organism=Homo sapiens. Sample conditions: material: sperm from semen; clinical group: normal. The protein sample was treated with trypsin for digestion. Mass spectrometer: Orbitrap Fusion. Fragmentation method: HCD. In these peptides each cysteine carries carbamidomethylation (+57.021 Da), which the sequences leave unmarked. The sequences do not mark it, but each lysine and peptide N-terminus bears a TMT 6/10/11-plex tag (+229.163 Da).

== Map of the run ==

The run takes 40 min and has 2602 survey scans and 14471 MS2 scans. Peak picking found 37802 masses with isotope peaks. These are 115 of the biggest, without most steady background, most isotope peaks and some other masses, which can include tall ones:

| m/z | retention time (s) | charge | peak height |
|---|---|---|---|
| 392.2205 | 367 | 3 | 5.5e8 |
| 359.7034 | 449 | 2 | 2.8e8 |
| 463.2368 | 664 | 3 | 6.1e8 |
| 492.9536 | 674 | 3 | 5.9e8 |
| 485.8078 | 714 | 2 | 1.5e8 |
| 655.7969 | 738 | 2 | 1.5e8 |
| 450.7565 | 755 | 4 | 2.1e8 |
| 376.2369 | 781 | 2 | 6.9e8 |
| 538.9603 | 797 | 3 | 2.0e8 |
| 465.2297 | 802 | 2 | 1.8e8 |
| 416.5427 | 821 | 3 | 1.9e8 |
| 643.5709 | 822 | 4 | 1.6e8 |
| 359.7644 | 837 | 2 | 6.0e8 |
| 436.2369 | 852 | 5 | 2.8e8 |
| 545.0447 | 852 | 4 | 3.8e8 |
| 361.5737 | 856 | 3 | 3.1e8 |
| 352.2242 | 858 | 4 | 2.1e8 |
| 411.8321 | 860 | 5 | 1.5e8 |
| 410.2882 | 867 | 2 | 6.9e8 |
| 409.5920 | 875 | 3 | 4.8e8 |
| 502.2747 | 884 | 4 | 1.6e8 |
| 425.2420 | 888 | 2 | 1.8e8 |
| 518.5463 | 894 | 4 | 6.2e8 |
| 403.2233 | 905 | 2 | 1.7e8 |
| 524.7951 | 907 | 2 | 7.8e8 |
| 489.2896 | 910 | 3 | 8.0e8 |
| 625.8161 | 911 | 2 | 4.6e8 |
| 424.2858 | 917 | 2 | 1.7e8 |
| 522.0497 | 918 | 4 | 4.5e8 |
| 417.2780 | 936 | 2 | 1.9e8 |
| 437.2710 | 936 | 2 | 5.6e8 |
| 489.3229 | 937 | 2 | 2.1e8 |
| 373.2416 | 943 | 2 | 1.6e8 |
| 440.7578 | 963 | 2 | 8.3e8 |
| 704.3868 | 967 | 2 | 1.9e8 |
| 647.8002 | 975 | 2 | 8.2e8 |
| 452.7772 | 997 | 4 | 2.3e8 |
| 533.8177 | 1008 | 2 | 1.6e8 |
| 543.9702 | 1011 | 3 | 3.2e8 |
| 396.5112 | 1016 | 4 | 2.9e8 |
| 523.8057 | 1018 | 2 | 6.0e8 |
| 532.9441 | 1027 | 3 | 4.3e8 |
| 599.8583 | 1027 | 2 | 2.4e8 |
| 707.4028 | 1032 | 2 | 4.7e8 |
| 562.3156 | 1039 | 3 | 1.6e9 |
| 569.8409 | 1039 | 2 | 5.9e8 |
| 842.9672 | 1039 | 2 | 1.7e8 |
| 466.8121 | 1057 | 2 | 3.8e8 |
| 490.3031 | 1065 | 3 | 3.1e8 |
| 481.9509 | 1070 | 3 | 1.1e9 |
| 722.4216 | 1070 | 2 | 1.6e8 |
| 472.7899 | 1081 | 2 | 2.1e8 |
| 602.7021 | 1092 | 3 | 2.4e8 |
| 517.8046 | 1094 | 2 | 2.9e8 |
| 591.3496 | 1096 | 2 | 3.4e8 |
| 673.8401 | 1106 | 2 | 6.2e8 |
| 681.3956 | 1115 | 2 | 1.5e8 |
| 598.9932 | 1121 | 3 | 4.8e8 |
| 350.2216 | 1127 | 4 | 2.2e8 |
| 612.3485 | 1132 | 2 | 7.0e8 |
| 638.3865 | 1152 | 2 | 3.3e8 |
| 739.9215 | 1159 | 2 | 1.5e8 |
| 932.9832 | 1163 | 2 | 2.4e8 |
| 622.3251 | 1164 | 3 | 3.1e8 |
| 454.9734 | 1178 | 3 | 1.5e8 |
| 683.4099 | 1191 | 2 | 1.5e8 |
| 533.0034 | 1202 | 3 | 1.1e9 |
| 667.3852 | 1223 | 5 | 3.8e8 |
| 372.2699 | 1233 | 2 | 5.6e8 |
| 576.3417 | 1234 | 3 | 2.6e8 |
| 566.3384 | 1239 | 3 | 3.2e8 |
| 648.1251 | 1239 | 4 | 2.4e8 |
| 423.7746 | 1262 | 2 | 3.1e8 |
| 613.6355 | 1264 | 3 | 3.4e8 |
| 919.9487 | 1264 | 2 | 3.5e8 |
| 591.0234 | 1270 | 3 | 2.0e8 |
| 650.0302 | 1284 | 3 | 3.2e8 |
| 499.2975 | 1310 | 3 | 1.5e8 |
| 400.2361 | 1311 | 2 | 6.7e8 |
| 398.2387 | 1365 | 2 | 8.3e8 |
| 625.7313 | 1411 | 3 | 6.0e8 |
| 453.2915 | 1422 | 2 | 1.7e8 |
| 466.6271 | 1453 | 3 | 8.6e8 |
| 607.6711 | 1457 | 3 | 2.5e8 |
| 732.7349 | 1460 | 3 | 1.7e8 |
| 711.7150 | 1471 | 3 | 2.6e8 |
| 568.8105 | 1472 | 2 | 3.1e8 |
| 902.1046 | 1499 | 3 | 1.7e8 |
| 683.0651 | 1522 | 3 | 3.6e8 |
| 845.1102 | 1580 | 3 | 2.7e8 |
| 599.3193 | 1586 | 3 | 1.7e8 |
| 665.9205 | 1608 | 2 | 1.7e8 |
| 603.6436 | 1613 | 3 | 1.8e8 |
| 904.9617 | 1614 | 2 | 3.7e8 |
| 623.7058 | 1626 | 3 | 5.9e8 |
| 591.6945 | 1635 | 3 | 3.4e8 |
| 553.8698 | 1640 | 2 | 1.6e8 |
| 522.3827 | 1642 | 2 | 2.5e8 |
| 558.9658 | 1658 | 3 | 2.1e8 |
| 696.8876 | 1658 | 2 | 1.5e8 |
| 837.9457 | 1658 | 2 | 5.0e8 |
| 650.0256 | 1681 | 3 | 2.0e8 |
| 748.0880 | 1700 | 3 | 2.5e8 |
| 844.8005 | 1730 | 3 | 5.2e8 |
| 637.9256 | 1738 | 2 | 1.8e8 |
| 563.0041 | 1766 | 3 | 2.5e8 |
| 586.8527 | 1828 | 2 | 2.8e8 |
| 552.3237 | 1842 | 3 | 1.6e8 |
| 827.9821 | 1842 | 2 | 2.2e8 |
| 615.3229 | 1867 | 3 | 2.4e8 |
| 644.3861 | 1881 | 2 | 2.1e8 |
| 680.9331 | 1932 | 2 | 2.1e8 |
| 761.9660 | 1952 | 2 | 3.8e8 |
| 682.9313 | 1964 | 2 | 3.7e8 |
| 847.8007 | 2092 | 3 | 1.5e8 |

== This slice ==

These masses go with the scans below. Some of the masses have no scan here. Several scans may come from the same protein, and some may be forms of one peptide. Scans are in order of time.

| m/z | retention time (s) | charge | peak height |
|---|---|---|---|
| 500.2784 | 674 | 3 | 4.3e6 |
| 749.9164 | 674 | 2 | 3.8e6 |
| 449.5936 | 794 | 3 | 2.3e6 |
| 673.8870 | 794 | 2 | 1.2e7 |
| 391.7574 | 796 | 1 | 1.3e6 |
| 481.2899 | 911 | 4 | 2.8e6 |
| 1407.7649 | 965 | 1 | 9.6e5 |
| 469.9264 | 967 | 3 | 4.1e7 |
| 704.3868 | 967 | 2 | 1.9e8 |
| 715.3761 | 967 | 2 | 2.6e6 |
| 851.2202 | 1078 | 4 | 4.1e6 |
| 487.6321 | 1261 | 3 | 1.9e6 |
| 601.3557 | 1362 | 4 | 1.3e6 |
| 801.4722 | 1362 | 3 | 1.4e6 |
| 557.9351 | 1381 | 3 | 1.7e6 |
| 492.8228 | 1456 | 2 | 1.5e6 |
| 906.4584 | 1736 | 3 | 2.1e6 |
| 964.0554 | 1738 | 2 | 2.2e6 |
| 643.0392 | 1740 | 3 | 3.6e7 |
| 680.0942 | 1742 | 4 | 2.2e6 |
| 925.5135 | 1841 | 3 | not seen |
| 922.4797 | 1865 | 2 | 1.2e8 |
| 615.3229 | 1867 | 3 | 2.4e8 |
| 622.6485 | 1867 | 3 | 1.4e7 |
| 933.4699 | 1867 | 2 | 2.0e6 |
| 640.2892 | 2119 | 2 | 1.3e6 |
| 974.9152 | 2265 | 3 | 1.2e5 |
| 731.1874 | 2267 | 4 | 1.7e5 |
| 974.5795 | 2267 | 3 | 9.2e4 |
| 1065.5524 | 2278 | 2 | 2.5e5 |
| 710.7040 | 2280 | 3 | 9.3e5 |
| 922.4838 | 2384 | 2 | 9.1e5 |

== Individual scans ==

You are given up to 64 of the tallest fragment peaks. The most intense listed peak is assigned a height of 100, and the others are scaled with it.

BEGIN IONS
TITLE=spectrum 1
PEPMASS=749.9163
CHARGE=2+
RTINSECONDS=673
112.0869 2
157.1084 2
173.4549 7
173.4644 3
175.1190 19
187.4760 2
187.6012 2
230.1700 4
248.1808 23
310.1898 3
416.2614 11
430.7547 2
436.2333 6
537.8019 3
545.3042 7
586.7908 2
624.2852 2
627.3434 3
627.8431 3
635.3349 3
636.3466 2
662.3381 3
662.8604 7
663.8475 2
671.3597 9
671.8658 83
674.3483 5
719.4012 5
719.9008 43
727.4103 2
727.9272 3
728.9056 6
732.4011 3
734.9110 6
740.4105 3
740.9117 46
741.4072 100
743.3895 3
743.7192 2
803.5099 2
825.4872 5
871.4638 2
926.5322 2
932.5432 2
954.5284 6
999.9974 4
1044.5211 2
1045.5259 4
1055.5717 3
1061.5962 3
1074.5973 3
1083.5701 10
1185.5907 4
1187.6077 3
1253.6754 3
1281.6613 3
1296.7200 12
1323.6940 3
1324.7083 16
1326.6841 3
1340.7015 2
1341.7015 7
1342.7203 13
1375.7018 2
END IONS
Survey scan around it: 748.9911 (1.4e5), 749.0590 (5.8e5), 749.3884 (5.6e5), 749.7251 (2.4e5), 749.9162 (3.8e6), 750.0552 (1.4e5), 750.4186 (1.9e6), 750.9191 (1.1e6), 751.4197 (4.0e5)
Matched peaks: 175.1190 [y1 +R]; 416.2614 [y4 +VAA]; 545.3042 [y5 +E]; 674.3483 [y6 +E]; 825.4872 [b3 +KSE[Cation:Na]]; 954.5284 [b4 +E]; 1083.5701 [b5 +E]; 1253.6754 [b7 +VA]; 627.3434 [b7++]; 1324.7083 [b8 +A]; 662.8604 [b8++]; 157.1084 [y1-H2O]; 926.5322 [a4]; 1055.5717 [a5]; 1296.7200 [a8]; 740.9117 [parent-H2O++]; 741.4072 [parent-NH3++]; 112.0869 [immonium R-NH3]; 230.1700 [cleaved tag]; 627.8431 [b7++ M+1]
Match: KSEEEVAAR with a sodium ion in place of a proton (+21.982 Da) (unlocalised) (90%)

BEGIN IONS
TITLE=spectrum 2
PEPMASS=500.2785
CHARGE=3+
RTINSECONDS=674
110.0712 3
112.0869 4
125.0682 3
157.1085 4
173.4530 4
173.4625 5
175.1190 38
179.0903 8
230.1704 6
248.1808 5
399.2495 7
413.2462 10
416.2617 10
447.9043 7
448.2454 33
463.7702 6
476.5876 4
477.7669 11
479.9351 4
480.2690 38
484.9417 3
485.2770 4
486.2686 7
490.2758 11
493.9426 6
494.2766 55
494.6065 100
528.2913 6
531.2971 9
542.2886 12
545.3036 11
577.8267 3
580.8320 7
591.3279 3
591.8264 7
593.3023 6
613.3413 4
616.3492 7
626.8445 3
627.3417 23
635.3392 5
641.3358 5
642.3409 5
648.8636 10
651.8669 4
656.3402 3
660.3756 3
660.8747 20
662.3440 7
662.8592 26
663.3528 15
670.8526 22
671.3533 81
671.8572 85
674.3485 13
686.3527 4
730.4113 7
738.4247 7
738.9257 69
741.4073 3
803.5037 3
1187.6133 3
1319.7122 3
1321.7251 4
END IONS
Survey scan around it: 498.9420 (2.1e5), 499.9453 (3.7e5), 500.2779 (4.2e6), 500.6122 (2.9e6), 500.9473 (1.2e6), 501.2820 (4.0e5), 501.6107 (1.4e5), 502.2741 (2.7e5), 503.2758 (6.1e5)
Matched peaks: no assignments
Match: none found

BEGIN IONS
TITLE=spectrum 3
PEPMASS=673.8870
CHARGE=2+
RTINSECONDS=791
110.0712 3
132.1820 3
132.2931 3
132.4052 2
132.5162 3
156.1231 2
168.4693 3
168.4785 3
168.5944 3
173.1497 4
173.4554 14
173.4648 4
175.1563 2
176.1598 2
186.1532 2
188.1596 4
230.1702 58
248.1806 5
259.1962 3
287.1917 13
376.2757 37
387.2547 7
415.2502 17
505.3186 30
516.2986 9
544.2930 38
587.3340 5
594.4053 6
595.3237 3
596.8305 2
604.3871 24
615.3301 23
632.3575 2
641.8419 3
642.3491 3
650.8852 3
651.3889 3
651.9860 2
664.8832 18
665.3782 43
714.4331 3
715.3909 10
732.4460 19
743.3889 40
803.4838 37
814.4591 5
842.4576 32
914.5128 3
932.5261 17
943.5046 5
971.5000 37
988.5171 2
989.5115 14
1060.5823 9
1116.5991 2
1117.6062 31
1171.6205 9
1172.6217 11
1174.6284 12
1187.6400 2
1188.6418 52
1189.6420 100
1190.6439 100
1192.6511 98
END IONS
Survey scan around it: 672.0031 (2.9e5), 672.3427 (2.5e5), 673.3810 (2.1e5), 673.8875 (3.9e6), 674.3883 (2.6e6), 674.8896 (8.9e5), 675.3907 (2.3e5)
Matched peaks: 376.2757 [y1 +K]; 505.3186 [y2 +E]; 604.3871 [y3 +V]; 732.4460 [y4 +Q]; 803.4838 [y5 +A]; 932.5261 [y6 +E]; 1060.5823 [y7 +Q]; 287.1917 [b1 +G]; 415.2502 [b2 +Q]; 544.2930 [b3 +E]; 615.3301 [b4 +A]; 743.3889 [b5 +Q]; 842.4576 [b6 +V]; 971.5000 [b7 +E]; 714.4331 [y4-H2O]; 914.5128 [y6-H2O]; 259.1962 [a1]; 387.2547 [a2]; 516.2986 [a3]; 587.3340 [a4]; 715.3909 [a5]; 814.4591 [a6]; 943.5046 [a7]; 664.8832 [parent-H2O++]; 665.3782 [parent-NH3++]; 230.1702 [cleaved tag]
Match: GQEAQVEK (99%)

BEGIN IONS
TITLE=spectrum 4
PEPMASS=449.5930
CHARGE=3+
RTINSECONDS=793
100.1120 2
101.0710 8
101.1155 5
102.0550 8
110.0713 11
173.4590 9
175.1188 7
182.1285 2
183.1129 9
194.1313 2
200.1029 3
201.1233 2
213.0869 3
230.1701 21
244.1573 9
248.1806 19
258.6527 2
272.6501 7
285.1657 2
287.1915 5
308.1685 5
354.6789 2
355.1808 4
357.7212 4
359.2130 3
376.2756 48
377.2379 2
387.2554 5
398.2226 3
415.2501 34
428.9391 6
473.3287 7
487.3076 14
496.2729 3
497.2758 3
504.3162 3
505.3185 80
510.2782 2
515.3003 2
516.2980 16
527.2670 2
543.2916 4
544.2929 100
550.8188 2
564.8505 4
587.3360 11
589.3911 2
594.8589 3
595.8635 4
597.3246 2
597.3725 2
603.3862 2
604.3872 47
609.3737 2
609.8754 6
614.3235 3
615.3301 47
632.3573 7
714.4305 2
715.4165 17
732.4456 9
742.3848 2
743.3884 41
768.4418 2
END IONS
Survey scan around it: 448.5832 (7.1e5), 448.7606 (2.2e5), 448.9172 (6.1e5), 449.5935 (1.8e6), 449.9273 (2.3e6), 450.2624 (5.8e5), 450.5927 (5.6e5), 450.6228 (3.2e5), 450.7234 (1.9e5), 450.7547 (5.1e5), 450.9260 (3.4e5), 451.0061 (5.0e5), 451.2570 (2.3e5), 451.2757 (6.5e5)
The same neutral mass as scan 3, in a different charge state and at about the same time. Shared peaks include that scan's b2, b3, b4, b5, y1, y2, y3 and y4.
Matched peaks: 376.2756 [y1 +K]; 505.3185 [y2 +E]; 604.3872 [y3 +V]; 732.4456 [y4 +Q]; 287.1915 [b1 +G]; 415.2501 [b2 +Q]; 544.2929 [b3 +E]; 615.3301 [b4 +A]; 743.3884 [b5 +Q]; 487.3076 [y2-H2O]; 244.1573 [y2-H2O++]; 714.4305 [y4-H2O]; 715.4165 [y4-NH3]; 357.7212 [y4-H2O++]; 398.2226 [b2-NH3]; 527.2670 [b3-NH3]; 597.3246 [b4-H2O]; 387.2554 [a2]; 516.2980 [a3]; 587.3360 [a4]; 200.1029 [internal AQ]; 101.0710 [immonium Q]; 102.0550 [immonium E]; 230.1701 [cleaved tag]
Match: GQEAQVEK (99%)

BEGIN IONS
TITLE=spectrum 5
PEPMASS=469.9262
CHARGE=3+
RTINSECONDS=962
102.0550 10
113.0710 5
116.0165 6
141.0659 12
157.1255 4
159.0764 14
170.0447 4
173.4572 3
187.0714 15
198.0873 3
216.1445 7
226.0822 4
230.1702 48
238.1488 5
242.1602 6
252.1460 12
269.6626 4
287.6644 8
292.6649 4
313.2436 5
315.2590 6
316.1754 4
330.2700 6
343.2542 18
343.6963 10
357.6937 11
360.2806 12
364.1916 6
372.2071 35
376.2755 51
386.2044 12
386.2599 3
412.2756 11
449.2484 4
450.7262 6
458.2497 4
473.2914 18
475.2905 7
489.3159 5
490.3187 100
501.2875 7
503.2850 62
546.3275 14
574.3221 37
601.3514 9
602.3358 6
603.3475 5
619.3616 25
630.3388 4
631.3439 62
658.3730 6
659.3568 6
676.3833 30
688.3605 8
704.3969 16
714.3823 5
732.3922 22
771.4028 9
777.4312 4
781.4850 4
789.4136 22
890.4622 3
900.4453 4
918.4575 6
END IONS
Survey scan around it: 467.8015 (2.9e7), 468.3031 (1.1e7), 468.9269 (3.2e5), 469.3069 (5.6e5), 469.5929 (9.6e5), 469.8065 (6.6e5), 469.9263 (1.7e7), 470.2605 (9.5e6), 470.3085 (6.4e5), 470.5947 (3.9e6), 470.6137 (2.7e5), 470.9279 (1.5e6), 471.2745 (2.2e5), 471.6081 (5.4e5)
Matched peaks: 376.2755 [y1 +K]; 490.3187 [y2 +N]; 619.3616 [y3 +E]; 676.3833 [y4 +G]; 777.4312 [y5 +T]; 343.2542 [b1 +L]; 503.2850 [b2 +C]; 574.3221 [b3 +A]; 631.3439 [b4 +G]; 732.3922 [b5 +T]; 789.4136 [b6 +G]; 918.4575 [b7 +E]; 473.2914 [y2-NH3]; 601.3514 [y3-H2O]; 602.3358 [y3-NH3]; 658.3730 [y4-H2O]; 659.3568 [y4-NH3]; 714.3823 [b5-H2O]; 771.4028 [b6-H2O]; 900.4453 [b7-H2O]; 315.2590 [a1]; 475.2905 [a2]; 546.3275 [a3]; 603.3475 [a4]; 704.3969 [a5]; 890.4622 [a7]; 141.0659 [internal GT-H2O]; 159.0764 [internal GT]; 187.0714 [internal GE]; 102.0550 [immonium E]; 230.1702 [cleaved tag]
Match: LCAGTGENK (99%)

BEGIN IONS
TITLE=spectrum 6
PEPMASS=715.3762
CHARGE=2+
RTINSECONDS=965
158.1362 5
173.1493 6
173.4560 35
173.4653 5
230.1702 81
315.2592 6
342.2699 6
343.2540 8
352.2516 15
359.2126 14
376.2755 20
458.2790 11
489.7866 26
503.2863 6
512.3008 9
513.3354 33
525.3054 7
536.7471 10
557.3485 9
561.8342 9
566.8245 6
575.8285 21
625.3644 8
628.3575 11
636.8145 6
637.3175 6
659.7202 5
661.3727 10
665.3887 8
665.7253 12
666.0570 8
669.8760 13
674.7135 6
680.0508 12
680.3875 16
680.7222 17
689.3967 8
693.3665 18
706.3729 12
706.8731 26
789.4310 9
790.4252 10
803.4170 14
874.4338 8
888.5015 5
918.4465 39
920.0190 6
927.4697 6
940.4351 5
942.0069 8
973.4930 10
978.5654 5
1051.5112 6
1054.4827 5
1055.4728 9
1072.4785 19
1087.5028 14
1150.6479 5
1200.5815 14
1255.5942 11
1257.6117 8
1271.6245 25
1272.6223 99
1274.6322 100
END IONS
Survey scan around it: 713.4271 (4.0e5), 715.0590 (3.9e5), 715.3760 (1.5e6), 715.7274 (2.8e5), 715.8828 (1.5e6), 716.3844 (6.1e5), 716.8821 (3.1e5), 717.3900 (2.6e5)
Matched peaks: 376.2755 [y1 +K]; 927.4697 [y7]; 1087.5028 [y8 +C]; 343.2540 [b1 +L]; 503.2863 [b2 +C]; 940.4351 [b7]; 1054.4827 [b8 +N]; 315.2592 [a1]; 706.3729 [parent-H2O++]; 230.1702 [cleaved tag]
Match: LCAGTGENK plus a sodium ion in place of a proton (+21.982 Da), site not determined (40%) or something else (60%)

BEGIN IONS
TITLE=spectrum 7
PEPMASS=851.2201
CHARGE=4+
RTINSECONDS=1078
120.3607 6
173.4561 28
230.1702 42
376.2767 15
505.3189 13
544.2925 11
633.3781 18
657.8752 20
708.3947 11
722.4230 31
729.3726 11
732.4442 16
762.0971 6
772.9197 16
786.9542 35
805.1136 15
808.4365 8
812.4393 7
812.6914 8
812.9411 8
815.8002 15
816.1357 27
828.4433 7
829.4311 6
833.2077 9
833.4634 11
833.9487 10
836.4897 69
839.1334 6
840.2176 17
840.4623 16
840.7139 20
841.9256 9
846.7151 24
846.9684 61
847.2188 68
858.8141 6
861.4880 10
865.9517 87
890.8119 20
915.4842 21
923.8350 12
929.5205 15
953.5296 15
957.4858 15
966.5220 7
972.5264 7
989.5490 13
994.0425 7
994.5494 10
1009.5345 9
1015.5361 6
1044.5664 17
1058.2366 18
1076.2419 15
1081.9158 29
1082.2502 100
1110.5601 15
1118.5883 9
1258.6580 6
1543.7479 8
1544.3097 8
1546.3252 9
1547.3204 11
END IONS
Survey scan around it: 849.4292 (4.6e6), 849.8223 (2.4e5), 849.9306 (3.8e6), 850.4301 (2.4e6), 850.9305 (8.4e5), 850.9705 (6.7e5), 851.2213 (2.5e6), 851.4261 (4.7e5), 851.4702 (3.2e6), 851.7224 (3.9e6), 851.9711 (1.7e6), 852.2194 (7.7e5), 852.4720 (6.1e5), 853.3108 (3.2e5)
Matched peaks: 376.2767 [y1 +K]; 505.3189 [y2 +E]; 633.3781 [y3 +Q]; 732.4442 [y4 +V]; 861.4880 [y5 +E]; 989.5490 [y6 +Q]; 1118.5883 [y7 +E]; 786.9542 [y9++ +PK]; 836.4897 [y10++ +V]; 929.5205 [y12++ +AD]; 994.0425 [y13++ +E]; 1044.5664 [y14++ +T]; 815.8002 [y15+++ +K]; 858.8141 [y16+++ +E]; 953.5296 [y19+++ +GQV]; 544.2925 [b3 +GQE]; 729.3726 [b5 +GQ]; 828.4433 [b6 +V]; 957.4858 [b7 +E]; 657.8752 [b8++ +K]; 708.3947 [b9++ +T]; 772.9197 [b10++ +E]; 808.4365 [b11++ +A]; 865.9517 [b12++ +D]; 915.4842 [b13++ +V]; 762.0971 [b15+++ +PK]; 805.1136 [b16+++ +E]; 890.8119 [b18+++ +QE]; 923.8350 [b19+++ +V]; 966.5220 [b20+++ +Q]; 1009.5345 [b21+++ +E]; 972.5264 [y6-NH3]; 846.7151 [parent-H2O++++]; 846.9684 [parent-NH3++++]; 230.1702 [cleaved tag]; 816.1357 [y15+++ M+1]; 847.2188 [parent-NH3++++ M+1]; 994.5494 [y13++ M+1]
Match: GQEGQVEKTEADVPKEQEVQEK (99%)

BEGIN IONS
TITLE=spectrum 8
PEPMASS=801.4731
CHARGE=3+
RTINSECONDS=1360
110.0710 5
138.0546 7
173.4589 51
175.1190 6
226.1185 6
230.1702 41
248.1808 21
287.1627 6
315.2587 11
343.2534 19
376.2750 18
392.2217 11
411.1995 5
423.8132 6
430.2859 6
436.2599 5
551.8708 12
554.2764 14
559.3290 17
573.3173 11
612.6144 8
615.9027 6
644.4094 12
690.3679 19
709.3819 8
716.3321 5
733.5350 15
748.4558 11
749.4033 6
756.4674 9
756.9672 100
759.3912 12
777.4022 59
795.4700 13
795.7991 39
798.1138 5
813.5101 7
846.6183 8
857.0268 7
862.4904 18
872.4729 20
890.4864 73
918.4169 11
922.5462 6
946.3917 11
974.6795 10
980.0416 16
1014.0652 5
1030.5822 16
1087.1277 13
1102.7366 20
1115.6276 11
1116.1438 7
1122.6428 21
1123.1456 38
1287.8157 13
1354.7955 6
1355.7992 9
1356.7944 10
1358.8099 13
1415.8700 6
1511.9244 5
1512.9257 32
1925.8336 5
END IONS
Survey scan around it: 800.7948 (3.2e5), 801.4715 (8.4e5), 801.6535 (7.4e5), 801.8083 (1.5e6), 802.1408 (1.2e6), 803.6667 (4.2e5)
Matched peaks: 376.2750 [y1 +K]; 733.5350 [y2 +K]; 846.6183 [y3 +I]; 423.8132 [y3++]; 974.6795 [y4 +Q]; 1102.7366 [y6 +GA]; 551.8708 [y6++]; 615.9027 [y7++ +Q]; 1287.8157 [y8 +G]; 644.4094 [y8++]; 1415.8700 [y9 +Q]; 1512.9257 [y10 +P]; 756.9672 [y10++]; 813.5101 [y11++ +I]; 857.0268 [y12++ +S]; 922.5462 [y13++ +M]; 1030.5822 [y15++ +SE]; 343.2534 [b1 +I]; 430.2859 [b2 +S]; 559.3290 [b3 +E]; 690.3679 [b4 +M]; 777.4022 [b5 +S]; 890.4864 [b6 +I]; 1014.0652 [b15++]; 748.4558 [y10-NH3++]; 759.3912 [b5-H2O]; 872.4729 [b6-H2O]; 315.2587 [a1]; 749.4033 [a5]; 862.4904 [a6]; 795.4700 [parent-H2O+++]; 795.7991 [parent-NH3+++]; 226.1185 [internal PQ]; 411.1995 [internal PQGQ]; 230.1702 [cleaved tag]
Match: ISEMSIPQGQGAQIKK (99%)

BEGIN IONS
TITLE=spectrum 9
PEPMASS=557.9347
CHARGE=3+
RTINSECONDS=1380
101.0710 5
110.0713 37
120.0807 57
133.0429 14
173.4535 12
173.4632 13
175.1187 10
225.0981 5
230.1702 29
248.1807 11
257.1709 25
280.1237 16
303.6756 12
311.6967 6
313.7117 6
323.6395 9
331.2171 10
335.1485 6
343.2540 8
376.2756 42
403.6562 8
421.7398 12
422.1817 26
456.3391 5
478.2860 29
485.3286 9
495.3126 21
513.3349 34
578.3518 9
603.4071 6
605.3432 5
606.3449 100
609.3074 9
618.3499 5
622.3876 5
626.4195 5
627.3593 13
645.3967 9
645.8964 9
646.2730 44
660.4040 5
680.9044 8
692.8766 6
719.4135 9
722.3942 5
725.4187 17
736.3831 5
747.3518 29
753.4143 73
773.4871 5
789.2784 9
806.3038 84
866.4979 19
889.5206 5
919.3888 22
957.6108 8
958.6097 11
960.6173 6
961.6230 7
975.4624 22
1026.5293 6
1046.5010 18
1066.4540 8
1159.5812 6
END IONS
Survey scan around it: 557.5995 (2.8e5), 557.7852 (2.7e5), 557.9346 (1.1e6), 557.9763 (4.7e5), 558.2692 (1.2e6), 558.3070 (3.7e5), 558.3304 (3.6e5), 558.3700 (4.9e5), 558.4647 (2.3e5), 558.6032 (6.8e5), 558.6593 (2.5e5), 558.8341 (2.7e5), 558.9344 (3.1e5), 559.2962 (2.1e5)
Matched peaks: 175.1187 [y1 +R]; 335.1485 [y2 +C]; 422.1817 [y3 +S]; 280.1237 [y4++ +H]; 646.2730 [y5 +S]; 323.6395 [y5++]; 806.3038 [y6 +C]; 403.6562 [y6++]; 919.3888 [y7 +L]; 1066.4540 [y8 +F]; 331.2171 [b1 +T]; 478.2860 [b2 +F]; 606.3449 [b3 +Q]; 753.4143 [b4 +F]; 866.4979 [b5 +L]; 1026.5293 [b6 +C]; 789.2784 [y6-NH3]; 736.3831 [b4-NH3]; 578.3518 [a3]; 725.4187 [a4]; 225.0981 [internal SH]; 101.0710 [immonium Q]; 110.0713 [immonium H]; 120.0807 [immonium F]; 133.0429 [immonium C(cam)]; 230.1702 [cleaved tag]
Match: TFQFLCSHSCR (99%)

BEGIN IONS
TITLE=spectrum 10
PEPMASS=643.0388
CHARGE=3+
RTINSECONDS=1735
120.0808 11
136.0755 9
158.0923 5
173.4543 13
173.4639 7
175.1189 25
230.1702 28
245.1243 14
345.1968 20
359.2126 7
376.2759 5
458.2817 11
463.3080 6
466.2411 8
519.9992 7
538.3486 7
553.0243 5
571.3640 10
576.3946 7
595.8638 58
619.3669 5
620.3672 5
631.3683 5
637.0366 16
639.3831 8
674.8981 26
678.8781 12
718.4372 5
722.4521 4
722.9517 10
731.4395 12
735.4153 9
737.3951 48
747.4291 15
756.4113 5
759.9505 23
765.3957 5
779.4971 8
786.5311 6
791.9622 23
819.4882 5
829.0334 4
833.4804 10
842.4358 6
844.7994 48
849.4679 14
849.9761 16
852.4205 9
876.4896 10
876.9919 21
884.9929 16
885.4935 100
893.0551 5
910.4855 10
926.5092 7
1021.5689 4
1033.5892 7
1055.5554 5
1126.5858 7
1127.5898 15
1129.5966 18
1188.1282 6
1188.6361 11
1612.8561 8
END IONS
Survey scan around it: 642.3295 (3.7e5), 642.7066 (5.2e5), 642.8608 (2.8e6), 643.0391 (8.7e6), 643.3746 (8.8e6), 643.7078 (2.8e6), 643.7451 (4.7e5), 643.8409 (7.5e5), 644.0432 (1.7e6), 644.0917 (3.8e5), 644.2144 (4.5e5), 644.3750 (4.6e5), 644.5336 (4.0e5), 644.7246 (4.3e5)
Matched peaks: 175.1189 [y1 +R]; 466.2411 [y4 +GFS]; 737.3951 [y7 +SAI]; 852.4205 [y8 +D]; 678.8781 [y10++ +FK]; 735.4153 [y11++ +L]; 791.9622 [y12++ +L]; 345.1968 [b1 +D]; 458.2817 [b2 +L]; 571.3640 [b3 +L]; 718.4372 [b4 +F]; 538.3486 [b5++ +K]; 595.8638 [b6++ +D]; 639.3831 [b7++ +S]; 674.8981 [b8++ +A]; 731.4395 [b9++ +I]; 759.9505 [b10++ +G]; 833.4804 [b11++ +F]; 158.0923 [y1-NH3]; 245.1243 [y2-NH3]; 637.0366 [parent-H2O+++]; 120.0808 [immonium F]; 230.1702 [cleaved tag]
Match: DLLFKDSAIGFSR (99%)

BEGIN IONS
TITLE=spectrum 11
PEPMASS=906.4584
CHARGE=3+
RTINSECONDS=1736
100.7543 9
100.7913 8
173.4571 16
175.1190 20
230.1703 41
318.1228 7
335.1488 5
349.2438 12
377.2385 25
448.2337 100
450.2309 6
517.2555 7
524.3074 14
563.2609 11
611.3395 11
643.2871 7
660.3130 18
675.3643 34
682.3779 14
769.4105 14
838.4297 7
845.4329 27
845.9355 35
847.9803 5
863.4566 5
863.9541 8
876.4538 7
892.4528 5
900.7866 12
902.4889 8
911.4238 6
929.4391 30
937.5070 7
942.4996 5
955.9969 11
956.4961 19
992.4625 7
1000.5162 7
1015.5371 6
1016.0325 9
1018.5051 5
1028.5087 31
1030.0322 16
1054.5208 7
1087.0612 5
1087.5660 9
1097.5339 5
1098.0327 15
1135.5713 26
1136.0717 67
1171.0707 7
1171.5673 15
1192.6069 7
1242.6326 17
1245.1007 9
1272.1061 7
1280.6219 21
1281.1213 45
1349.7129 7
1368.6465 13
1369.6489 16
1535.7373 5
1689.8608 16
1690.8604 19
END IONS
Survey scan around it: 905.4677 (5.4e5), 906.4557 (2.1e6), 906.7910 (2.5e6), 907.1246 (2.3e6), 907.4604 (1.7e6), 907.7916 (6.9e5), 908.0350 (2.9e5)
Matched peaks: 175.1190 [y1 +R]; 335.1488 [y2 +C]; 448.2337 [y3 +L]; 563.2609 [y4 +N[Deamidated]]; 660.3130 [y5 +P]; 992.4625 [y8 +GQF]; 1349.7129 [y9 +K]; 675.3643 [y9++]; 1689.8608 [y13]; 845.4329 [y13++]; 1018.5051 [y16++ +SCV]; 1097.5339 [y18++ +SA]; 1171.0707 [y19++ +F]; 377.2385 [b1 +F]; 524.3074 [b2 +F]; 611.3395 [b3 +S]; 682.3779 [b4 +A]; 769.4105 [b5 +S]; 929.4391 [b6 +C]; 1028.5087 [b7 +V]; 1368.6465 [b11]; 863.4566 [b12++ +K]; 955.9969 [b14++ +GQ]; 1135.5713 [b17++ +FPN[Deamidated]]; 318.1228 [y2-NH3]; 643.2871 [y5-NH3]; 911.4238 [b6-H2O]; 349.2438 [a1]; 1000.5162 [a7]; 900.7866 [parent-NH3+++]; 230.1703 [cleaved tag]; 845.9355 [y13++ M+1]; 863.9541 [b12++ M+1]; 956.4961 [b14++ M+1]; 1136.0717 [b17++ M+1]; 1171.5673 [y19++ M+1]; 1369.6489 [b11 M+1]; 1690.8604 [y13 M+1]
Match: FFSASCVPGADKGQFPN[Deamidated]LCR (99%)

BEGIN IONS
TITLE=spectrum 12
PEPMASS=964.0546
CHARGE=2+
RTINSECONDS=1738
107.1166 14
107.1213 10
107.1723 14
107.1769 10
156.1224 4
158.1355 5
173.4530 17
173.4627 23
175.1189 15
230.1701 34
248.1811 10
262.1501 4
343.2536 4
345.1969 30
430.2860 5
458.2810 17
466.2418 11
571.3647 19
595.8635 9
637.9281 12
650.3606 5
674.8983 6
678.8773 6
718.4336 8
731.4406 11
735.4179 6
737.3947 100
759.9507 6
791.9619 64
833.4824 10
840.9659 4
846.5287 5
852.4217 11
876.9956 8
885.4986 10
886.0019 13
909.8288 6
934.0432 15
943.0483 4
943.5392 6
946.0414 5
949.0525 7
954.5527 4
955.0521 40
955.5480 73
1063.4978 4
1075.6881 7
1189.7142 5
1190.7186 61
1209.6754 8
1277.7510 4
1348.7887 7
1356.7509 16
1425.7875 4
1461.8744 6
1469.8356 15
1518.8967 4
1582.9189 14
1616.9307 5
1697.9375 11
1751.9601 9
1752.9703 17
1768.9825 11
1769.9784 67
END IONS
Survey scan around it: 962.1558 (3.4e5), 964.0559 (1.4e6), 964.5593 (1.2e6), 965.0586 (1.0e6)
The same neutral mass as scan 10, at another charge and at about the same time. Recurring here: scan 10's b11++, y1, y4, y7, y8, y10++, y11++ and y12++.
Matched peaks: 175.1189 [y1 +R]; 262.1501 [y2 +S]; 466.2418 [y4 +GF]; 650.3606 [y6 +AI]; 737.3947 [y7 +S]; 852.4217 [y8 +D]; 1209.6754 [y9 +K]; 1356.7509 [y10 +F]; 678.8773 [y10++]; 1469.8356 [y11 +L]; 735.4179 [y11++]; 1582.9189 [y12 +L]; 791.9619 [y12++]; 345.1969 [b1 +D]; 458.2810 [b2 +L]; 571.3647 [b3 +L]; 718.4336 [b4 +F]; 1075.6881 [b5 +K]; 1190.7186 [b6 +D]; 595.8635 [b6++]; 1277.7510 [b7 +S]; 1348.7887 [b8 +A]; 674.8983 [b8++]; 1461.8744 [b9 +I]; 731.4406 [b9++]; 1518.8967 [b10 +G]; 759.9507 [b10++]; 833.4824 [b11++ +F]; 876.9956 [b12++ +S]; 430.2860 [a2]; 955.0521 [parent-H2O++]; 955.5480 [parent-NH3++]; 230.1701 [cleaved tag]
Match: DLLFKDSAIGFSR (99%)

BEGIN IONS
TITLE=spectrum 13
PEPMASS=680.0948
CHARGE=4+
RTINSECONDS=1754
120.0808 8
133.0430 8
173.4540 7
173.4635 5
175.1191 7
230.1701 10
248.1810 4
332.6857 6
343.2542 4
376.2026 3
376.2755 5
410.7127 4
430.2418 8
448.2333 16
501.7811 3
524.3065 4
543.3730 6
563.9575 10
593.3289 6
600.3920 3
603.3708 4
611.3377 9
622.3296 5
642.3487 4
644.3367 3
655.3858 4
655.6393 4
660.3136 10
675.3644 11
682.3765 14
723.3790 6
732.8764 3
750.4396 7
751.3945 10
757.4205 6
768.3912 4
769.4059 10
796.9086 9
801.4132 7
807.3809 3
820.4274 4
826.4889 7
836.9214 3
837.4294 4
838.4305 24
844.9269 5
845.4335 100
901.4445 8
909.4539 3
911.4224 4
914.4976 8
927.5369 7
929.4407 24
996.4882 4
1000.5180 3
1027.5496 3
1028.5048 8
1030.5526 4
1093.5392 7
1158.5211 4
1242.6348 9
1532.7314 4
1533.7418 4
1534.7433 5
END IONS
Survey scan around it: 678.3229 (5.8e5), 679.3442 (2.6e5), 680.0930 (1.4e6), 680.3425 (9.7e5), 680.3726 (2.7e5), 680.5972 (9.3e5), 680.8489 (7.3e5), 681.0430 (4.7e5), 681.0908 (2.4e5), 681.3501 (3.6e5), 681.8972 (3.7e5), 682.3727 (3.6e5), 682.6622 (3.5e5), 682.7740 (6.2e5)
The same neutral mass as scan 11, at another charge and at about the same time. Recurring here: scan 11's b5, b6, b7, y1, y3, y5, y9++ and y13++.
Matched peaks: 175.1191 [y1 +R]; 448.2333 [y3 +LC]; 660.3136 [y5 +PN[Deamidated]]; 807.3809 [y6 +F]; 675.3644 [y9++ +KGQ]; 732.8764 [y10++ +D]; 768.3912 [y11++ +A]; 796.9086 [y12++ +G]; 845.4335 [y13++ +P]; 563.9575 [y13+++]; 524.3065 [b2 +FF]; 611.3377 [b3 +S]; 682.3765 [b4 +A]; 769.4059 [b5 +S]; 929.4407 [b6 +C]; 1028.5048 [b7 +V]; 836.9214 [y13-NH3++]; 593.3289 [b3-H2O]; 751.3945 [b5-H2O]; 911.4224 [b6-H2O]; 901.4445 [a6]; 1000.5180 [a7]; 120.0808 [immonium F]; 133.0430 [immonium C(cam)]; 230.1701 [cleaved tag]; 837.4294 [y13-NH3++ M+1]
Match: FFSASCVPGADKGQFPN[Deamidated]LCR (99%)

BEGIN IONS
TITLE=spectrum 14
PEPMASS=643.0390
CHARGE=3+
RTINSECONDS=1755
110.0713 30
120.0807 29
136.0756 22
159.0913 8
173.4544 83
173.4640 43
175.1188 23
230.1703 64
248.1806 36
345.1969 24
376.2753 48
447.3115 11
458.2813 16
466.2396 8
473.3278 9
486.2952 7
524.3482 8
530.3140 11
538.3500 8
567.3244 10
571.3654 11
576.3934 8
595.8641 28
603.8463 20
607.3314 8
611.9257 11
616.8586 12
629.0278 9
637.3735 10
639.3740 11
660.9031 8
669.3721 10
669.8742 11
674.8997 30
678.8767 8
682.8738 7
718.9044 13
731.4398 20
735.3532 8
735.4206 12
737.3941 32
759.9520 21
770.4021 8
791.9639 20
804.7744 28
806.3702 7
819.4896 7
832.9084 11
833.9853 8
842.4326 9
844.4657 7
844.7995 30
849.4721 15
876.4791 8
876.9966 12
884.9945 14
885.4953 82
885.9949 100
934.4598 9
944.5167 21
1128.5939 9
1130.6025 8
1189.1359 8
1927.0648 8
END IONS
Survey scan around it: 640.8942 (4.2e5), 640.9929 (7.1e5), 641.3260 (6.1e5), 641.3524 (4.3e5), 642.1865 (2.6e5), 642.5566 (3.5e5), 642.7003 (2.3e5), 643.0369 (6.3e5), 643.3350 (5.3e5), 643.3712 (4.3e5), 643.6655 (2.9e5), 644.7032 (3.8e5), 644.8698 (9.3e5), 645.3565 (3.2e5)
The same neutral mass as scan 12, in a different charge state and at about the same time. The peaks in common include scan 12's b10++, b12++, y1, y4, y7, y10++, y11++ and y12++.
Matched peaks: 175.1188 [y1 +R]; 466.2396 [y4 +GFS]; 737.3941 [y7 +SAI]; 678.8767 [y10++ +FKD]; 735.4206 [y11++ +L]; 791.9639 [y12++ +L]; 345.1969 [b1 +D]; 458.2813 [b2 +L]; 571.3654 [b3 +L]; 538.3500 [b5++ +FK]; 595.8641 [b6++ +D]; 639.3740 [b7++ +S]; 674.8997 [b8++ +A]; 731.4398 [b9++ +I]; 759.9520 [b10++ +G]; 876.9966 [b12++ +FS]; 669.8742 [y10-H2O++]; 120.0807 [immonium F]; 230.1703 [cleaved tag]
Match: DLLFKDSAIGFSR (99%)

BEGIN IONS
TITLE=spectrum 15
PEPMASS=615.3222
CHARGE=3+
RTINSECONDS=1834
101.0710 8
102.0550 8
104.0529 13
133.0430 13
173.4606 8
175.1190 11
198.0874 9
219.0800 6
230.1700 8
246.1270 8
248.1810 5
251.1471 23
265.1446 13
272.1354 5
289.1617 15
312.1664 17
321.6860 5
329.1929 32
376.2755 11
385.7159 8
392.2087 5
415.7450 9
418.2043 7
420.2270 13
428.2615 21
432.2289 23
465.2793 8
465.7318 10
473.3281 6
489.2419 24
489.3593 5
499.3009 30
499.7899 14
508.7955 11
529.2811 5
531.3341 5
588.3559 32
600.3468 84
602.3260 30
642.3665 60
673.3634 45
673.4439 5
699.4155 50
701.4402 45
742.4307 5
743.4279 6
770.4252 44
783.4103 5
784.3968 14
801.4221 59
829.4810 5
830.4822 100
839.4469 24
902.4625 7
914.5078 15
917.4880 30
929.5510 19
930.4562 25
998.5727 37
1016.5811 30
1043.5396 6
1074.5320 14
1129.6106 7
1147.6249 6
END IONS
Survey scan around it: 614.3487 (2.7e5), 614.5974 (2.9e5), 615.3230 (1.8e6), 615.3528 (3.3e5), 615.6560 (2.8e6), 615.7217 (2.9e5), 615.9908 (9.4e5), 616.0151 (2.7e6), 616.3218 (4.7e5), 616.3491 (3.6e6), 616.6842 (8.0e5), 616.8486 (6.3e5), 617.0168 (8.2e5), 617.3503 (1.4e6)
Matched peaks: 175.1190 [y1 +R]; 289.1617 [y2 +N]; 418.2043 [y3 +E]; 489.2419 [y4 +A]; 602.3260 [y5 +I]; 673.3634 [y6 +A]; 801.4221 [y7 +Q]; 914.5078 [y8 +I]; 1074.5320 [y9 +C]; 432.2289 [b2 +DS]; 529.2811 [b3 +P]; 642.3665 [b4 +I]; 770.4252 [b5 +Q]; 930.4562 [b6 +C]; 1043.5396 [b7 +I]; 272.1354 [y2-NH3]; 783.4103 [y7-H2O]; 784.3968 [y7-NH3]; 392.2087 [y7-H2O++]; 742.4307 [a5]; 902.4625 [a6]; 101.0710 [immonium Q]; 102.0550 [immonium E]; 133.0430 [immonium C(cam)]; 230.1700 [cleaved tag]
Match: DSPIQCIQAIAENR (99%)
Likely co-fragmented peptide: TLSGLEVSMVTAVPGR (3+), giving 329.1929 [y3]; 428.2615 [y4]; 499.3009 [y5]; 531.3341 [b3]; 588.3559 [b4]; 600.3468 [y6]; 699.4155 [y7]; 701.4402 [b5]; 830.4822 [b6]; 917.4880 [y9]; 929.5510 [b7]; 1016.5811 [b8]; 1147.6249 [b9]

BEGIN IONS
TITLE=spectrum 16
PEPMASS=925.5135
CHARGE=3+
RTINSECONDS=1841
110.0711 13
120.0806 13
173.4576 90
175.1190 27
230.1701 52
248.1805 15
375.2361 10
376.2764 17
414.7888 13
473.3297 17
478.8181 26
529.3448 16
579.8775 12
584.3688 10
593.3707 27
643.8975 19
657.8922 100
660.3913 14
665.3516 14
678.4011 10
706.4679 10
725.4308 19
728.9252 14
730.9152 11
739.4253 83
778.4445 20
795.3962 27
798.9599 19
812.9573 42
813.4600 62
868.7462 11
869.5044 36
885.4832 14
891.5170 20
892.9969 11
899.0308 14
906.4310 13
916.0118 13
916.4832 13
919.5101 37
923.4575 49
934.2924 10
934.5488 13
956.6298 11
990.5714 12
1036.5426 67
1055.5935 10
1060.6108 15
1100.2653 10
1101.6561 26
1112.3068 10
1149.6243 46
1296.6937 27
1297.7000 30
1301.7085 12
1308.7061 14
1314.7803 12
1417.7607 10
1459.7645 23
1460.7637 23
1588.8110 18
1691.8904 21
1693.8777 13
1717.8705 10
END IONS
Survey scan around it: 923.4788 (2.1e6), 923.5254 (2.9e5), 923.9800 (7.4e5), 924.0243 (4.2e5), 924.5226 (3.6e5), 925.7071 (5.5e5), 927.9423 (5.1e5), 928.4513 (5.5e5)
Matched peaks: 175.1190 [y1 +R]; 375.2361 [y3 +SL]; 795.3962 [y6 +YQE]; 923.4575 [y7 +Q]; 1036.5426 [y8 +I]; 1149.6243 [y9 +I]; 1296.6937 [y10 +F]; 1459.7645 [y11 +Y]; 1588.8110 [y12 +E]; 414.7888 [b3++ +KLQ]; 956.6298 [b4 +Q]; 478.8181 [b4++]; 529.3448 [b5++ +T]; 593.3707 [b6++ +Q]; 1314.7803 [b7 +E]; 657.8922 [b7++]; 739.4253 [b8++ +Y]; 812.9573 [b9++ +F]; 869.5044 [b10++ +I]; 906.4310 [y7-NH3]; 584.3688 [b6-H2O++]; 730.9152 [b8-NH3++]; 919.5101 [parent-NH3+++]; 120.0806 [immonium F]; 230.1701 [cleaved tag]; 813.4600 [b9++ M+1]; 1297.7000 [y10 M+1]; 1460.7637 [y11 M+1]
Match: KLQQTQEYFIIQYQESLR with an M+1 precursor (99%)

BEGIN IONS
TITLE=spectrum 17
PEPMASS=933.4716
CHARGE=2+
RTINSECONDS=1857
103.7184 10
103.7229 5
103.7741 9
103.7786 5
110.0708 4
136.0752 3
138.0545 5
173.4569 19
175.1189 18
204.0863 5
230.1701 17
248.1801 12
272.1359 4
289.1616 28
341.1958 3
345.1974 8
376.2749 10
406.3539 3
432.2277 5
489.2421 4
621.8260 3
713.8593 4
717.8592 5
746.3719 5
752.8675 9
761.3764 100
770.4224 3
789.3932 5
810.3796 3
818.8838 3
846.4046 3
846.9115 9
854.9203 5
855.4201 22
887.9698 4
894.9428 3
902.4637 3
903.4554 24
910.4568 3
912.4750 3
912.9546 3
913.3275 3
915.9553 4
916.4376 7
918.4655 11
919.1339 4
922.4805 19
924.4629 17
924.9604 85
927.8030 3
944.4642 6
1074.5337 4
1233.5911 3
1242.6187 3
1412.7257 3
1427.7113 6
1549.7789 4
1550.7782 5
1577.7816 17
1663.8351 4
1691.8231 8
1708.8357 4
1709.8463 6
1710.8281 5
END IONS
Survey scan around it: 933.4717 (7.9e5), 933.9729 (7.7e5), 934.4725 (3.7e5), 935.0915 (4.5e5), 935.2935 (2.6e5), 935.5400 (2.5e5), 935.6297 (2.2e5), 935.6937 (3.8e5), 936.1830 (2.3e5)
Matched peaks: 175.1189 [y1 +R]; 289.1616 [y2 +N]; 717.8592 [y12++]; 761.3764 [y13++ +S]; 345.1974 [b1 +D]; 432.2277 [b2 +S]; 770.4224 [b5 +PIQ]; 1577.7816 [b12]; 1691.8231 [b13 +N]; 272.1359 [y2-NH3]; 752.8675 [y13-NH3++]; 1549.7789 [a12]; 1663.8351 [a13]; 924.4629 [parent-H2O++]; 924.9604 [parent-NH3++]; 230.1701 [cleaved tag]; 1550.7782 [a12 M+1]
Match: DSPIQCIQAIAENR and a sodium ion in place of a proton (+21.982 Da), position not fixed by the fragments (40%) or something else (60%)

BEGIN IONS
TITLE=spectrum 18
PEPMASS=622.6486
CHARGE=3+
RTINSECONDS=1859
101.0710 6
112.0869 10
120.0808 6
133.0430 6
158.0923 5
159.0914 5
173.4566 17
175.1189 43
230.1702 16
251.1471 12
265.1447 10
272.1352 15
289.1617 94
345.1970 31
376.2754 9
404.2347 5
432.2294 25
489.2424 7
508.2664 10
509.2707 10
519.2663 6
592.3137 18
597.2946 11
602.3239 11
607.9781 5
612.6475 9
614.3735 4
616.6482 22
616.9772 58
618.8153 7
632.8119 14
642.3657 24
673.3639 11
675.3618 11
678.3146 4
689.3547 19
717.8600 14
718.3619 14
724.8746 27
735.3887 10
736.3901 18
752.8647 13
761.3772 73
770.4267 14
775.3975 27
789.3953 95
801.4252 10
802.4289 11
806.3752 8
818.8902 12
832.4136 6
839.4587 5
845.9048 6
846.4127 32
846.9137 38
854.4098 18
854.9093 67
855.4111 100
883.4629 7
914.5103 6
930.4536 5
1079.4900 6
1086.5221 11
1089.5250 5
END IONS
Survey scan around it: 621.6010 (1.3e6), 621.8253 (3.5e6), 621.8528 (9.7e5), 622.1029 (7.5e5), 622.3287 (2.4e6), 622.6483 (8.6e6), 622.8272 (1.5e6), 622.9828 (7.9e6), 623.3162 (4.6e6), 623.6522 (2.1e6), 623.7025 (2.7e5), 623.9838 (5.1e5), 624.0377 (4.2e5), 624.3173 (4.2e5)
Matched peaks: no assignments
Match: unidentified

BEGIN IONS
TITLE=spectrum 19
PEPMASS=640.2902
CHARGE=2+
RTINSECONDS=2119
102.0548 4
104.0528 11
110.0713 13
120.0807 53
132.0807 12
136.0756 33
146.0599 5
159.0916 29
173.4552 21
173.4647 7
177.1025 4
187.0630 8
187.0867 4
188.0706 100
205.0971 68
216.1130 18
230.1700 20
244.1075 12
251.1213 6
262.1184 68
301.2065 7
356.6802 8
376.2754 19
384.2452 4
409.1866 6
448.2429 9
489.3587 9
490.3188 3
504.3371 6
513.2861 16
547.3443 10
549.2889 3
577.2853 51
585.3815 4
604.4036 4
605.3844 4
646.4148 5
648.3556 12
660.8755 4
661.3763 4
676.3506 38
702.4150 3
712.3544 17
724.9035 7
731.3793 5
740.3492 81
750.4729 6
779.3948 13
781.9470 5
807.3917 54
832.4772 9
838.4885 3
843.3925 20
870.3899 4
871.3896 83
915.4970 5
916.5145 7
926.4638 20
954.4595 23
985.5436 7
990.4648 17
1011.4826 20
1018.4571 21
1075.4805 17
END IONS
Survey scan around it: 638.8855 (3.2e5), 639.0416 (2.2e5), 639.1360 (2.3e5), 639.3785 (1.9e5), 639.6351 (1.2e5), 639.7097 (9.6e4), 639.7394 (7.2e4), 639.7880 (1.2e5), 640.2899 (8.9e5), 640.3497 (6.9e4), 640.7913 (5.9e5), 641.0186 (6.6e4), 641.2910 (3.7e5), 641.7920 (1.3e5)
Matched peaks: 205.0971 [y1 +W]; 262.1184 [y2 +G]; 409.1866 [y3 +F]; 301.2065 [b1 +A]; 448.2429 [b2 +M[Oxidation]]; 577.2853 [b3 +E]; 740.3492 [b4 +Y]; 871.3896 [b5 +M]; 1018.4571 [b6 +F]; 1075.4805 [b7 +G]; 187.0867 [y1-H2O]; 244.1075 [y2-H2O]; 384.2452 [b2-CH4SO]; 513.2861 [b3-CH4SO]; 676.3506 [b4-CH4SO]; 807.3917 [b5-CH4SO]; 954.4595 [b6-CH4SO]; 1011.4826 [b7-CH4SO]; 549.2889 [a3]; 712.3544 [a4]; 843.3925 [a5]; 990.4648 [a6]; 102.0548 [immonium E]; 104.0528 [immonium M]; 120.0807 [immonium F]; 136.0756 [immonium Y]; 159.0916 [immonium W]; 230.1700 [cleaved tag]
Match: AM[Oxidation]EYMFGW (99%)

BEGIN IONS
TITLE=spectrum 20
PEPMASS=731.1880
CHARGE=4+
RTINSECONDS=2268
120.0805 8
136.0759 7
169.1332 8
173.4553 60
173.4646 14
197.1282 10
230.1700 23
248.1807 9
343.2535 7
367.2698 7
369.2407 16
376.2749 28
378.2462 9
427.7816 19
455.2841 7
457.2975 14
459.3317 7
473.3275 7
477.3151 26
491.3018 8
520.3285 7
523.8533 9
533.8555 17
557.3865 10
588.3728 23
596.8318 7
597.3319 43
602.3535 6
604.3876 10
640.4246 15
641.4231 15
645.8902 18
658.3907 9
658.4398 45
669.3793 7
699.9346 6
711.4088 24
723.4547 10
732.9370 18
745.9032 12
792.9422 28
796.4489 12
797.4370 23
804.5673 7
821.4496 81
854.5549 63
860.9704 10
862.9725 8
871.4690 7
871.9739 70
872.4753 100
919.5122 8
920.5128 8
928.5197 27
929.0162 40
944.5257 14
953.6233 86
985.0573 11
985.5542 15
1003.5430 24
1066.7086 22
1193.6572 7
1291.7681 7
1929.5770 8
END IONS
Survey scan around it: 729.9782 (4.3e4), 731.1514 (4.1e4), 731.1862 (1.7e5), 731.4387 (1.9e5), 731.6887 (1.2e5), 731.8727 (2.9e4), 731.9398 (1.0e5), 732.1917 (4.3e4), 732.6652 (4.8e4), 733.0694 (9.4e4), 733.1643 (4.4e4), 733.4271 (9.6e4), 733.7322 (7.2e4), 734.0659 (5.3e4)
Matched peaks: 376.2749 [y1 +K]; 367.2698 [y2++ +K]; 804.5673 [y3 +A]; 459.3317 [y4++ +L]; 523.8533 [y5++ +E]; 588.3728 [y6++ +E]; 645.8902 [y7++ +D]; 711.4088 [y8++ +M]; 792.9422 [y9++ +Y]; 821.4496 [y10++ +G]; 871.9739 [y11++ +T]; 928.5197 [y12++ +L]; 985.0573 [y13++ +I]; 343.2535 [b1 +I]; 557.3865 [b3 +TL]; 658.4398 [b4 +T]; 854.5549 [b6 +PV]; 953.6233 [b7 +V]; 1066.7086 [b8 +I]; 862.9725 [y11-H2O++]; 919.5122 [y12-H2O++]; 640.4246 [b4-H2O]; 169.1332 [internal PV-CO]; 197.1282 [internal PV]; 136.0759 [immonium Y]; 230.1700 [cleaved tag]; 872.4753 [y11++ M+1]; 929.0162 [y12++ M+1]; 985.5542 [y13++ M+1]
Match: ITLTPVVILTGYMDEELAKK (99%)

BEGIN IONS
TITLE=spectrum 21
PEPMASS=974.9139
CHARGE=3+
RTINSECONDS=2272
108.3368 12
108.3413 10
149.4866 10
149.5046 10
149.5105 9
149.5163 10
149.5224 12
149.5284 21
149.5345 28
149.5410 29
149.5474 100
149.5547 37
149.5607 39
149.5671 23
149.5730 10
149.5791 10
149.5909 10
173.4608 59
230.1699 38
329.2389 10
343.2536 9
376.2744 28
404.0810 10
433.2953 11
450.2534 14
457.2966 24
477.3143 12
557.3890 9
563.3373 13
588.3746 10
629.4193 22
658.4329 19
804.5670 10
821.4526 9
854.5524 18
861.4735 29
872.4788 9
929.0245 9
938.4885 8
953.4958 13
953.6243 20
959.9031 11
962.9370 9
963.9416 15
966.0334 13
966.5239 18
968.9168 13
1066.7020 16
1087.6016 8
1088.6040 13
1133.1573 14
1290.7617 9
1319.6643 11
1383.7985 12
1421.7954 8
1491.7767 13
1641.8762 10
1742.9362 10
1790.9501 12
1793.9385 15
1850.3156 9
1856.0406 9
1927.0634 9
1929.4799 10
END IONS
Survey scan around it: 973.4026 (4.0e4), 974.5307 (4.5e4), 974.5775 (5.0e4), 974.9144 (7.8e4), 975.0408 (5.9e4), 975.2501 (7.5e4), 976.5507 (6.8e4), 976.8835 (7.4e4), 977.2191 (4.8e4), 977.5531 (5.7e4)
Matched peaks: 376.2744 [y1 +K]; 804.5670 [y3 +AK]; 588.3746 [y6++ +EEL]; 1290.7617 [y7 +D]; 1421.7954 [y8 +M]; 1641.8762 [y10 +GY]; 821.4526 [y10++]; 1742.9362 [y11 +T]; 1856.0406 [y12 +L]; 343.2536 [b1 +I]; 557.3890 [b3 +TL]; 658.4329 [b4 +T]; 854.5524 [b6 +PV]; 953.6243 [b7 +V]; 1066.7020 [b8 +I]; 968.9168 [parent-NH3+++]; 230.1699 [cleaved tag]
Match: ITLTPVVILTGYMDEELAKK with an M+1 precursor (99%)

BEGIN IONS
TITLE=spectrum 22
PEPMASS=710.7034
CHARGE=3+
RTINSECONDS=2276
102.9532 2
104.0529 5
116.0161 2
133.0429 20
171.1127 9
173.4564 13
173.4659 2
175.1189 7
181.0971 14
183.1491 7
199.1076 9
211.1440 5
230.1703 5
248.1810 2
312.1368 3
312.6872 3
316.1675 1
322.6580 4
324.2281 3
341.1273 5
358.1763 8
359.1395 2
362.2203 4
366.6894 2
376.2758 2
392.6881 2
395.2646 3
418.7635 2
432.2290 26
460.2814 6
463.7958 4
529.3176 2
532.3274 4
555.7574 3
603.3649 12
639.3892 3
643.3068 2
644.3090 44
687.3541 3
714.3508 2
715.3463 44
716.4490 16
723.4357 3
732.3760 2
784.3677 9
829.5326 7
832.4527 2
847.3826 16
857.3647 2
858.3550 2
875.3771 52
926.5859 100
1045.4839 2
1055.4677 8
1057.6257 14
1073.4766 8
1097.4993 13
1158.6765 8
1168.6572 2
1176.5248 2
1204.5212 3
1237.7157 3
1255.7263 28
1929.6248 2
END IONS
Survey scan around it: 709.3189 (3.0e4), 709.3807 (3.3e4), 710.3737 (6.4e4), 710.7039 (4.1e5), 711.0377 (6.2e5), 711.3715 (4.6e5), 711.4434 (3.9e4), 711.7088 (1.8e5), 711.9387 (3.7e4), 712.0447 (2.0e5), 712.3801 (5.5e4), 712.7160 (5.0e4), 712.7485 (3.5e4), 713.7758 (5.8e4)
Matched peaks: 175.1189 [y1 +R]; 532.3274 [y4 +MLL]; 603.3649 [y5 +A]; 716.4490 [y6 +L]; 829.5326 [y7 +L]; 926.5859 [y8 +P]; 463.7958 [y8++]; 1057.6257 [y9 +M]; 529.3176 [y9++]; 1158.6765 [y10 +T]; 1255.7263 [y11 +P]; 432.2290 [b2 +SD]; 644.3090 [b4 +PD]; 715.3463 [b5 +A]; 875.3771 [b6 +C]; 1073.4766 [b8 +PT]; 1204.5212 [b9 +M]; 1237.7157 [y11-H2O]; 857.3647 [b6-H2O]; 1055.4677 [b8-H2O]; 687.3541 [a5]; 847.3826 [a6]; 1045.4839 [a8]; 1176.5248 [a9]; 171.1127 [internal PT-CO]; 181.0971 [internal PT-H2O]; 183.1491 [internal PL-CO]; 199.1076 [internal PT]; 211.1440 [internal PL]; 316.1675 [internal LAM]; 324.2281 [internal PLL]; 341.1273 [internal CPT-H2O]; 359.1395 [internal CPT]; 395.2646 [internal PLLA]; 639.3892 [internal PLLAML]; 104.0529 [immonium M]; 133.0429 [immonium C(cam)]; 230.1703 [cleaved tag]
Match: SDPDACPTMPLLAMLLR (99%)

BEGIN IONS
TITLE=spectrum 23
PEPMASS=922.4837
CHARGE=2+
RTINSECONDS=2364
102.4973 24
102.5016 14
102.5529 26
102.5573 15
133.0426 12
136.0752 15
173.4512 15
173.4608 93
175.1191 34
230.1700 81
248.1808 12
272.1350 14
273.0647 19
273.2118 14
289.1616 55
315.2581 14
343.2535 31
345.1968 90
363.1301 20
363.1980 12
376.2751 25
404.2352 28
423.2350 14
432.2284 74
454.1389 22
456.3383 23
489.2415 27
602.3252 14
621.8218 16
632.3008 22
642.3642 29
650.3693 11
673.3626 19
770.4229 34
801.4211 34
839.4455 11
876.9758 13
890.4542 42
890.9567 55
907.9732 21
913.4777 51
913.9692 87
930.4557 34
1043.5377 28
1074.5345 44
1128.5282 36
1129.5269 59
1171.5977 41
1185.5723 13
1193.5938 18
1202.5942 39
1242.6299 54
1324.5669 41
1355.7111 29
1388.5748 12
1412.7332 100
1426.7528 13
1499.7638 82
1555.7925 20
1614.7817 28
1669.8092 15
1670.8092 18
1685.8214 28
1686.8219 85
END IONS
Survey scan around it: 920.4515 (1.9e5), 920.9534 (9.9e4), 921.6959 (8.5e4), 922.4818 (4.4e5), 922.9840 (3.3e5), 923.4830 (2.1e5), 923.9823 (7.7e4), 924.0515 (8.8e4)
Same neutral mass as scan 15, in a different charge state, but 9 min later. Recurring here: scan 15's b7, y1, y2, y4, y5, y6, y7 and y9.
Matched peaks: 175.1191 [y1 +R]; 289.1616 [y2 +N]; 489.2415 [y4 +AE]; 602.3252 [y5 +I]; 673.3626 [y6 +A]; 801.4211 [y7 +Q]; 1074.5345 [y9 +CI]; 1202.5942 [y10 +Q]; 1412.7332 [y12 +PI]; 1499.7638 [y13 +S]; 345.1968 [b1 +D]; 432.2284 [b2 +S]; 642.3642 [b4 +PI]; 770.4229 [b5 +Q]; 930.4557 [b6 +C]; 1043.5377 [b7 +I]; 1171.5977 [b8 +Q]; 1242.6299 [b9 +A]; 1355.7111 [b10 +I]; 1426.7528 [b11 +A]; 1555.7925 [b12 +E]; 272.1350 [y2-NH3]; 1185.5723 [y10-NH3]; 404.2352 [a2]; 913.4777 [parent-H2O++]; 913.9692 [parent-NH3++]; 133.0426 [immonium C(cam)]; 230.1700 [cleaved tag]
Match: DSPIQCIQAIAENR (99%)

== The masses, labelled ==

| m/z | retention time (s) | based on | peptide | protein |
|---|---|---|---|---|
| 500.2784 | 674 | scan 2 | unknown | - |
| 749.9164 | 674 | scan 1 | KSEEEVAAR plus a sodium ion in place of a proton (+21.982 Da), site not determined | LTF |
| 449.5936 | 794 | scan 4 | GQEAQVEK | TSBP1 |
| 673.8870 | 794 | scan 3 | GQEAQVEK | TSBP1 |
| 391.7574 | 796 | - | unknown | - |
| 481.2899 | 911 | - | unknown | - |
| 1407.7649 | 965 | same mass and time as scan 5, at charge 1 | LCAGTGENK | LTF |
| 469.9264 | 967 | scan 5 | LCAGTGENK | LTF |
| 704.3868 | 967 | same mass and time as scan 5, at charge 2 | LCAGTGENK | LTF |
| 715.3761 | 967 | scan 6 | LCAGTGENK + a sodium ion in place of a proton (+21.982 Da) (site open) (only a guess) | LTF, if the peptide is right |
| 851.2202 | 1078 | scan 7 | GQEGQVEKTEADVPKEQEVQEK | TSBP1 |
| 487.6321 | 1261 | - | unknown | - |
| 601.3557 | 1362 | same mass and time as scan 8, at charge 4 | ISEMSIPQGQGAQIKK | TSBP1 |
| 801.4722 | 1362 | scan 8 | ISEMSIPQGQGAQIKK | TSBP1 |
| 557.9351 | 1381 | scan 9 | TFQFLCSHSCR | GEMIN4 |
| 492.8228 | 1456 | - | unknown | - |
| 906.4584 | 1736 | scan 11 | FFSASCVPGADKGQFPN[Deamidated]LCR | LTF |
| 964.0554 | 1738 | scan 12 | DLLFKDSAIGFSR | LTF |
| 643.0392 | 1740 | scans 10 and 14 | DLLFKDSAIGFSR | LTF |
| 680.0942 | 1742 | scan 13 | FFSASCVPGADKGQFPN[Deamidated]LCR | LTF |
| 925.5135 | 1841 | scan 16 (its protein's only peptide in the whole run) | KLQQTQEYFIIQYQESLR with an M+1 precursor | STAT5B (or a close relative) (rests on one peptide) |
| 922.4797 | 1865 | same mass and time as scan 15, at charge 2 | DSPIQCIQAIAENR | LTF |
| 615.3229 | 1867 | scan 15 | DSPIQCIQAIAENR | LTF |
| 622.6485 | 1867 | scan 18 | unknown | - |
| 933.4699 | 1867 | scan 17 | DSPIQCIQAIAENR and a sodium ion in place of a proton (+21.982 Da), position not fixed by the fragments (only a guess) | LTF, if the peptide is right |
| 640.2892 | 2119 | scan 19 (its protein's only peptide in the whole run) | AM[Oxidation]EYMFGW | NUP35 (rests on one peptide) |
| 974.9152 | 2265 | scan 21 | ITLTPVVILTGYMDEELAKK with an M+1 precursor | TSBP1 |
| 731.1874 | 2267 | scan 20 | ITLTPVVILTGYMDEELAKK | TSBP1 |
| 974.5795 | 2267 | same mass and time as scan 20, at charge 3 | ITLTPVVILTGYMDEELAKK | TSBP1 |
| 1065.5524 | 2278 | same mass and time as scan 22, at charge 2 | SDPDACPTMPLLAMLLR | GEMIN4 |
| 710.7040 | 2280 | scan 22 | SDPDACPTMPLLAMLLR | GEMIN4 |
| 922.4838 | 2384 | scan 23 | DSPIQCIQAIAENR | LTF |

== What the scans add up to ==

- Scans 1, 5, 10, 11, 12, 13, 14, 15 and 23: 5 peptides of Lactotransferrin (LTF, P02788). These scans cover residues 59-72, 171-199, 316-328 and 352-360 of its 710 residues. Scans 6 and 17 may belong here too.
- Scans 3, 4, 7, 8, 20 and 21: 4 peptides of Testis-expressed basic protein 1 (TSBP1, Q5SRN2). These scans cover residues 207-226, 310-325, 363-370 and 423-444 of its 563 residues.
- Scans 9 and 22: 2 peptides of Gem-associated protein 4 (GEMIN4, P57678). These scans cover residues 205-221 and 918-928 of its 1058 residues.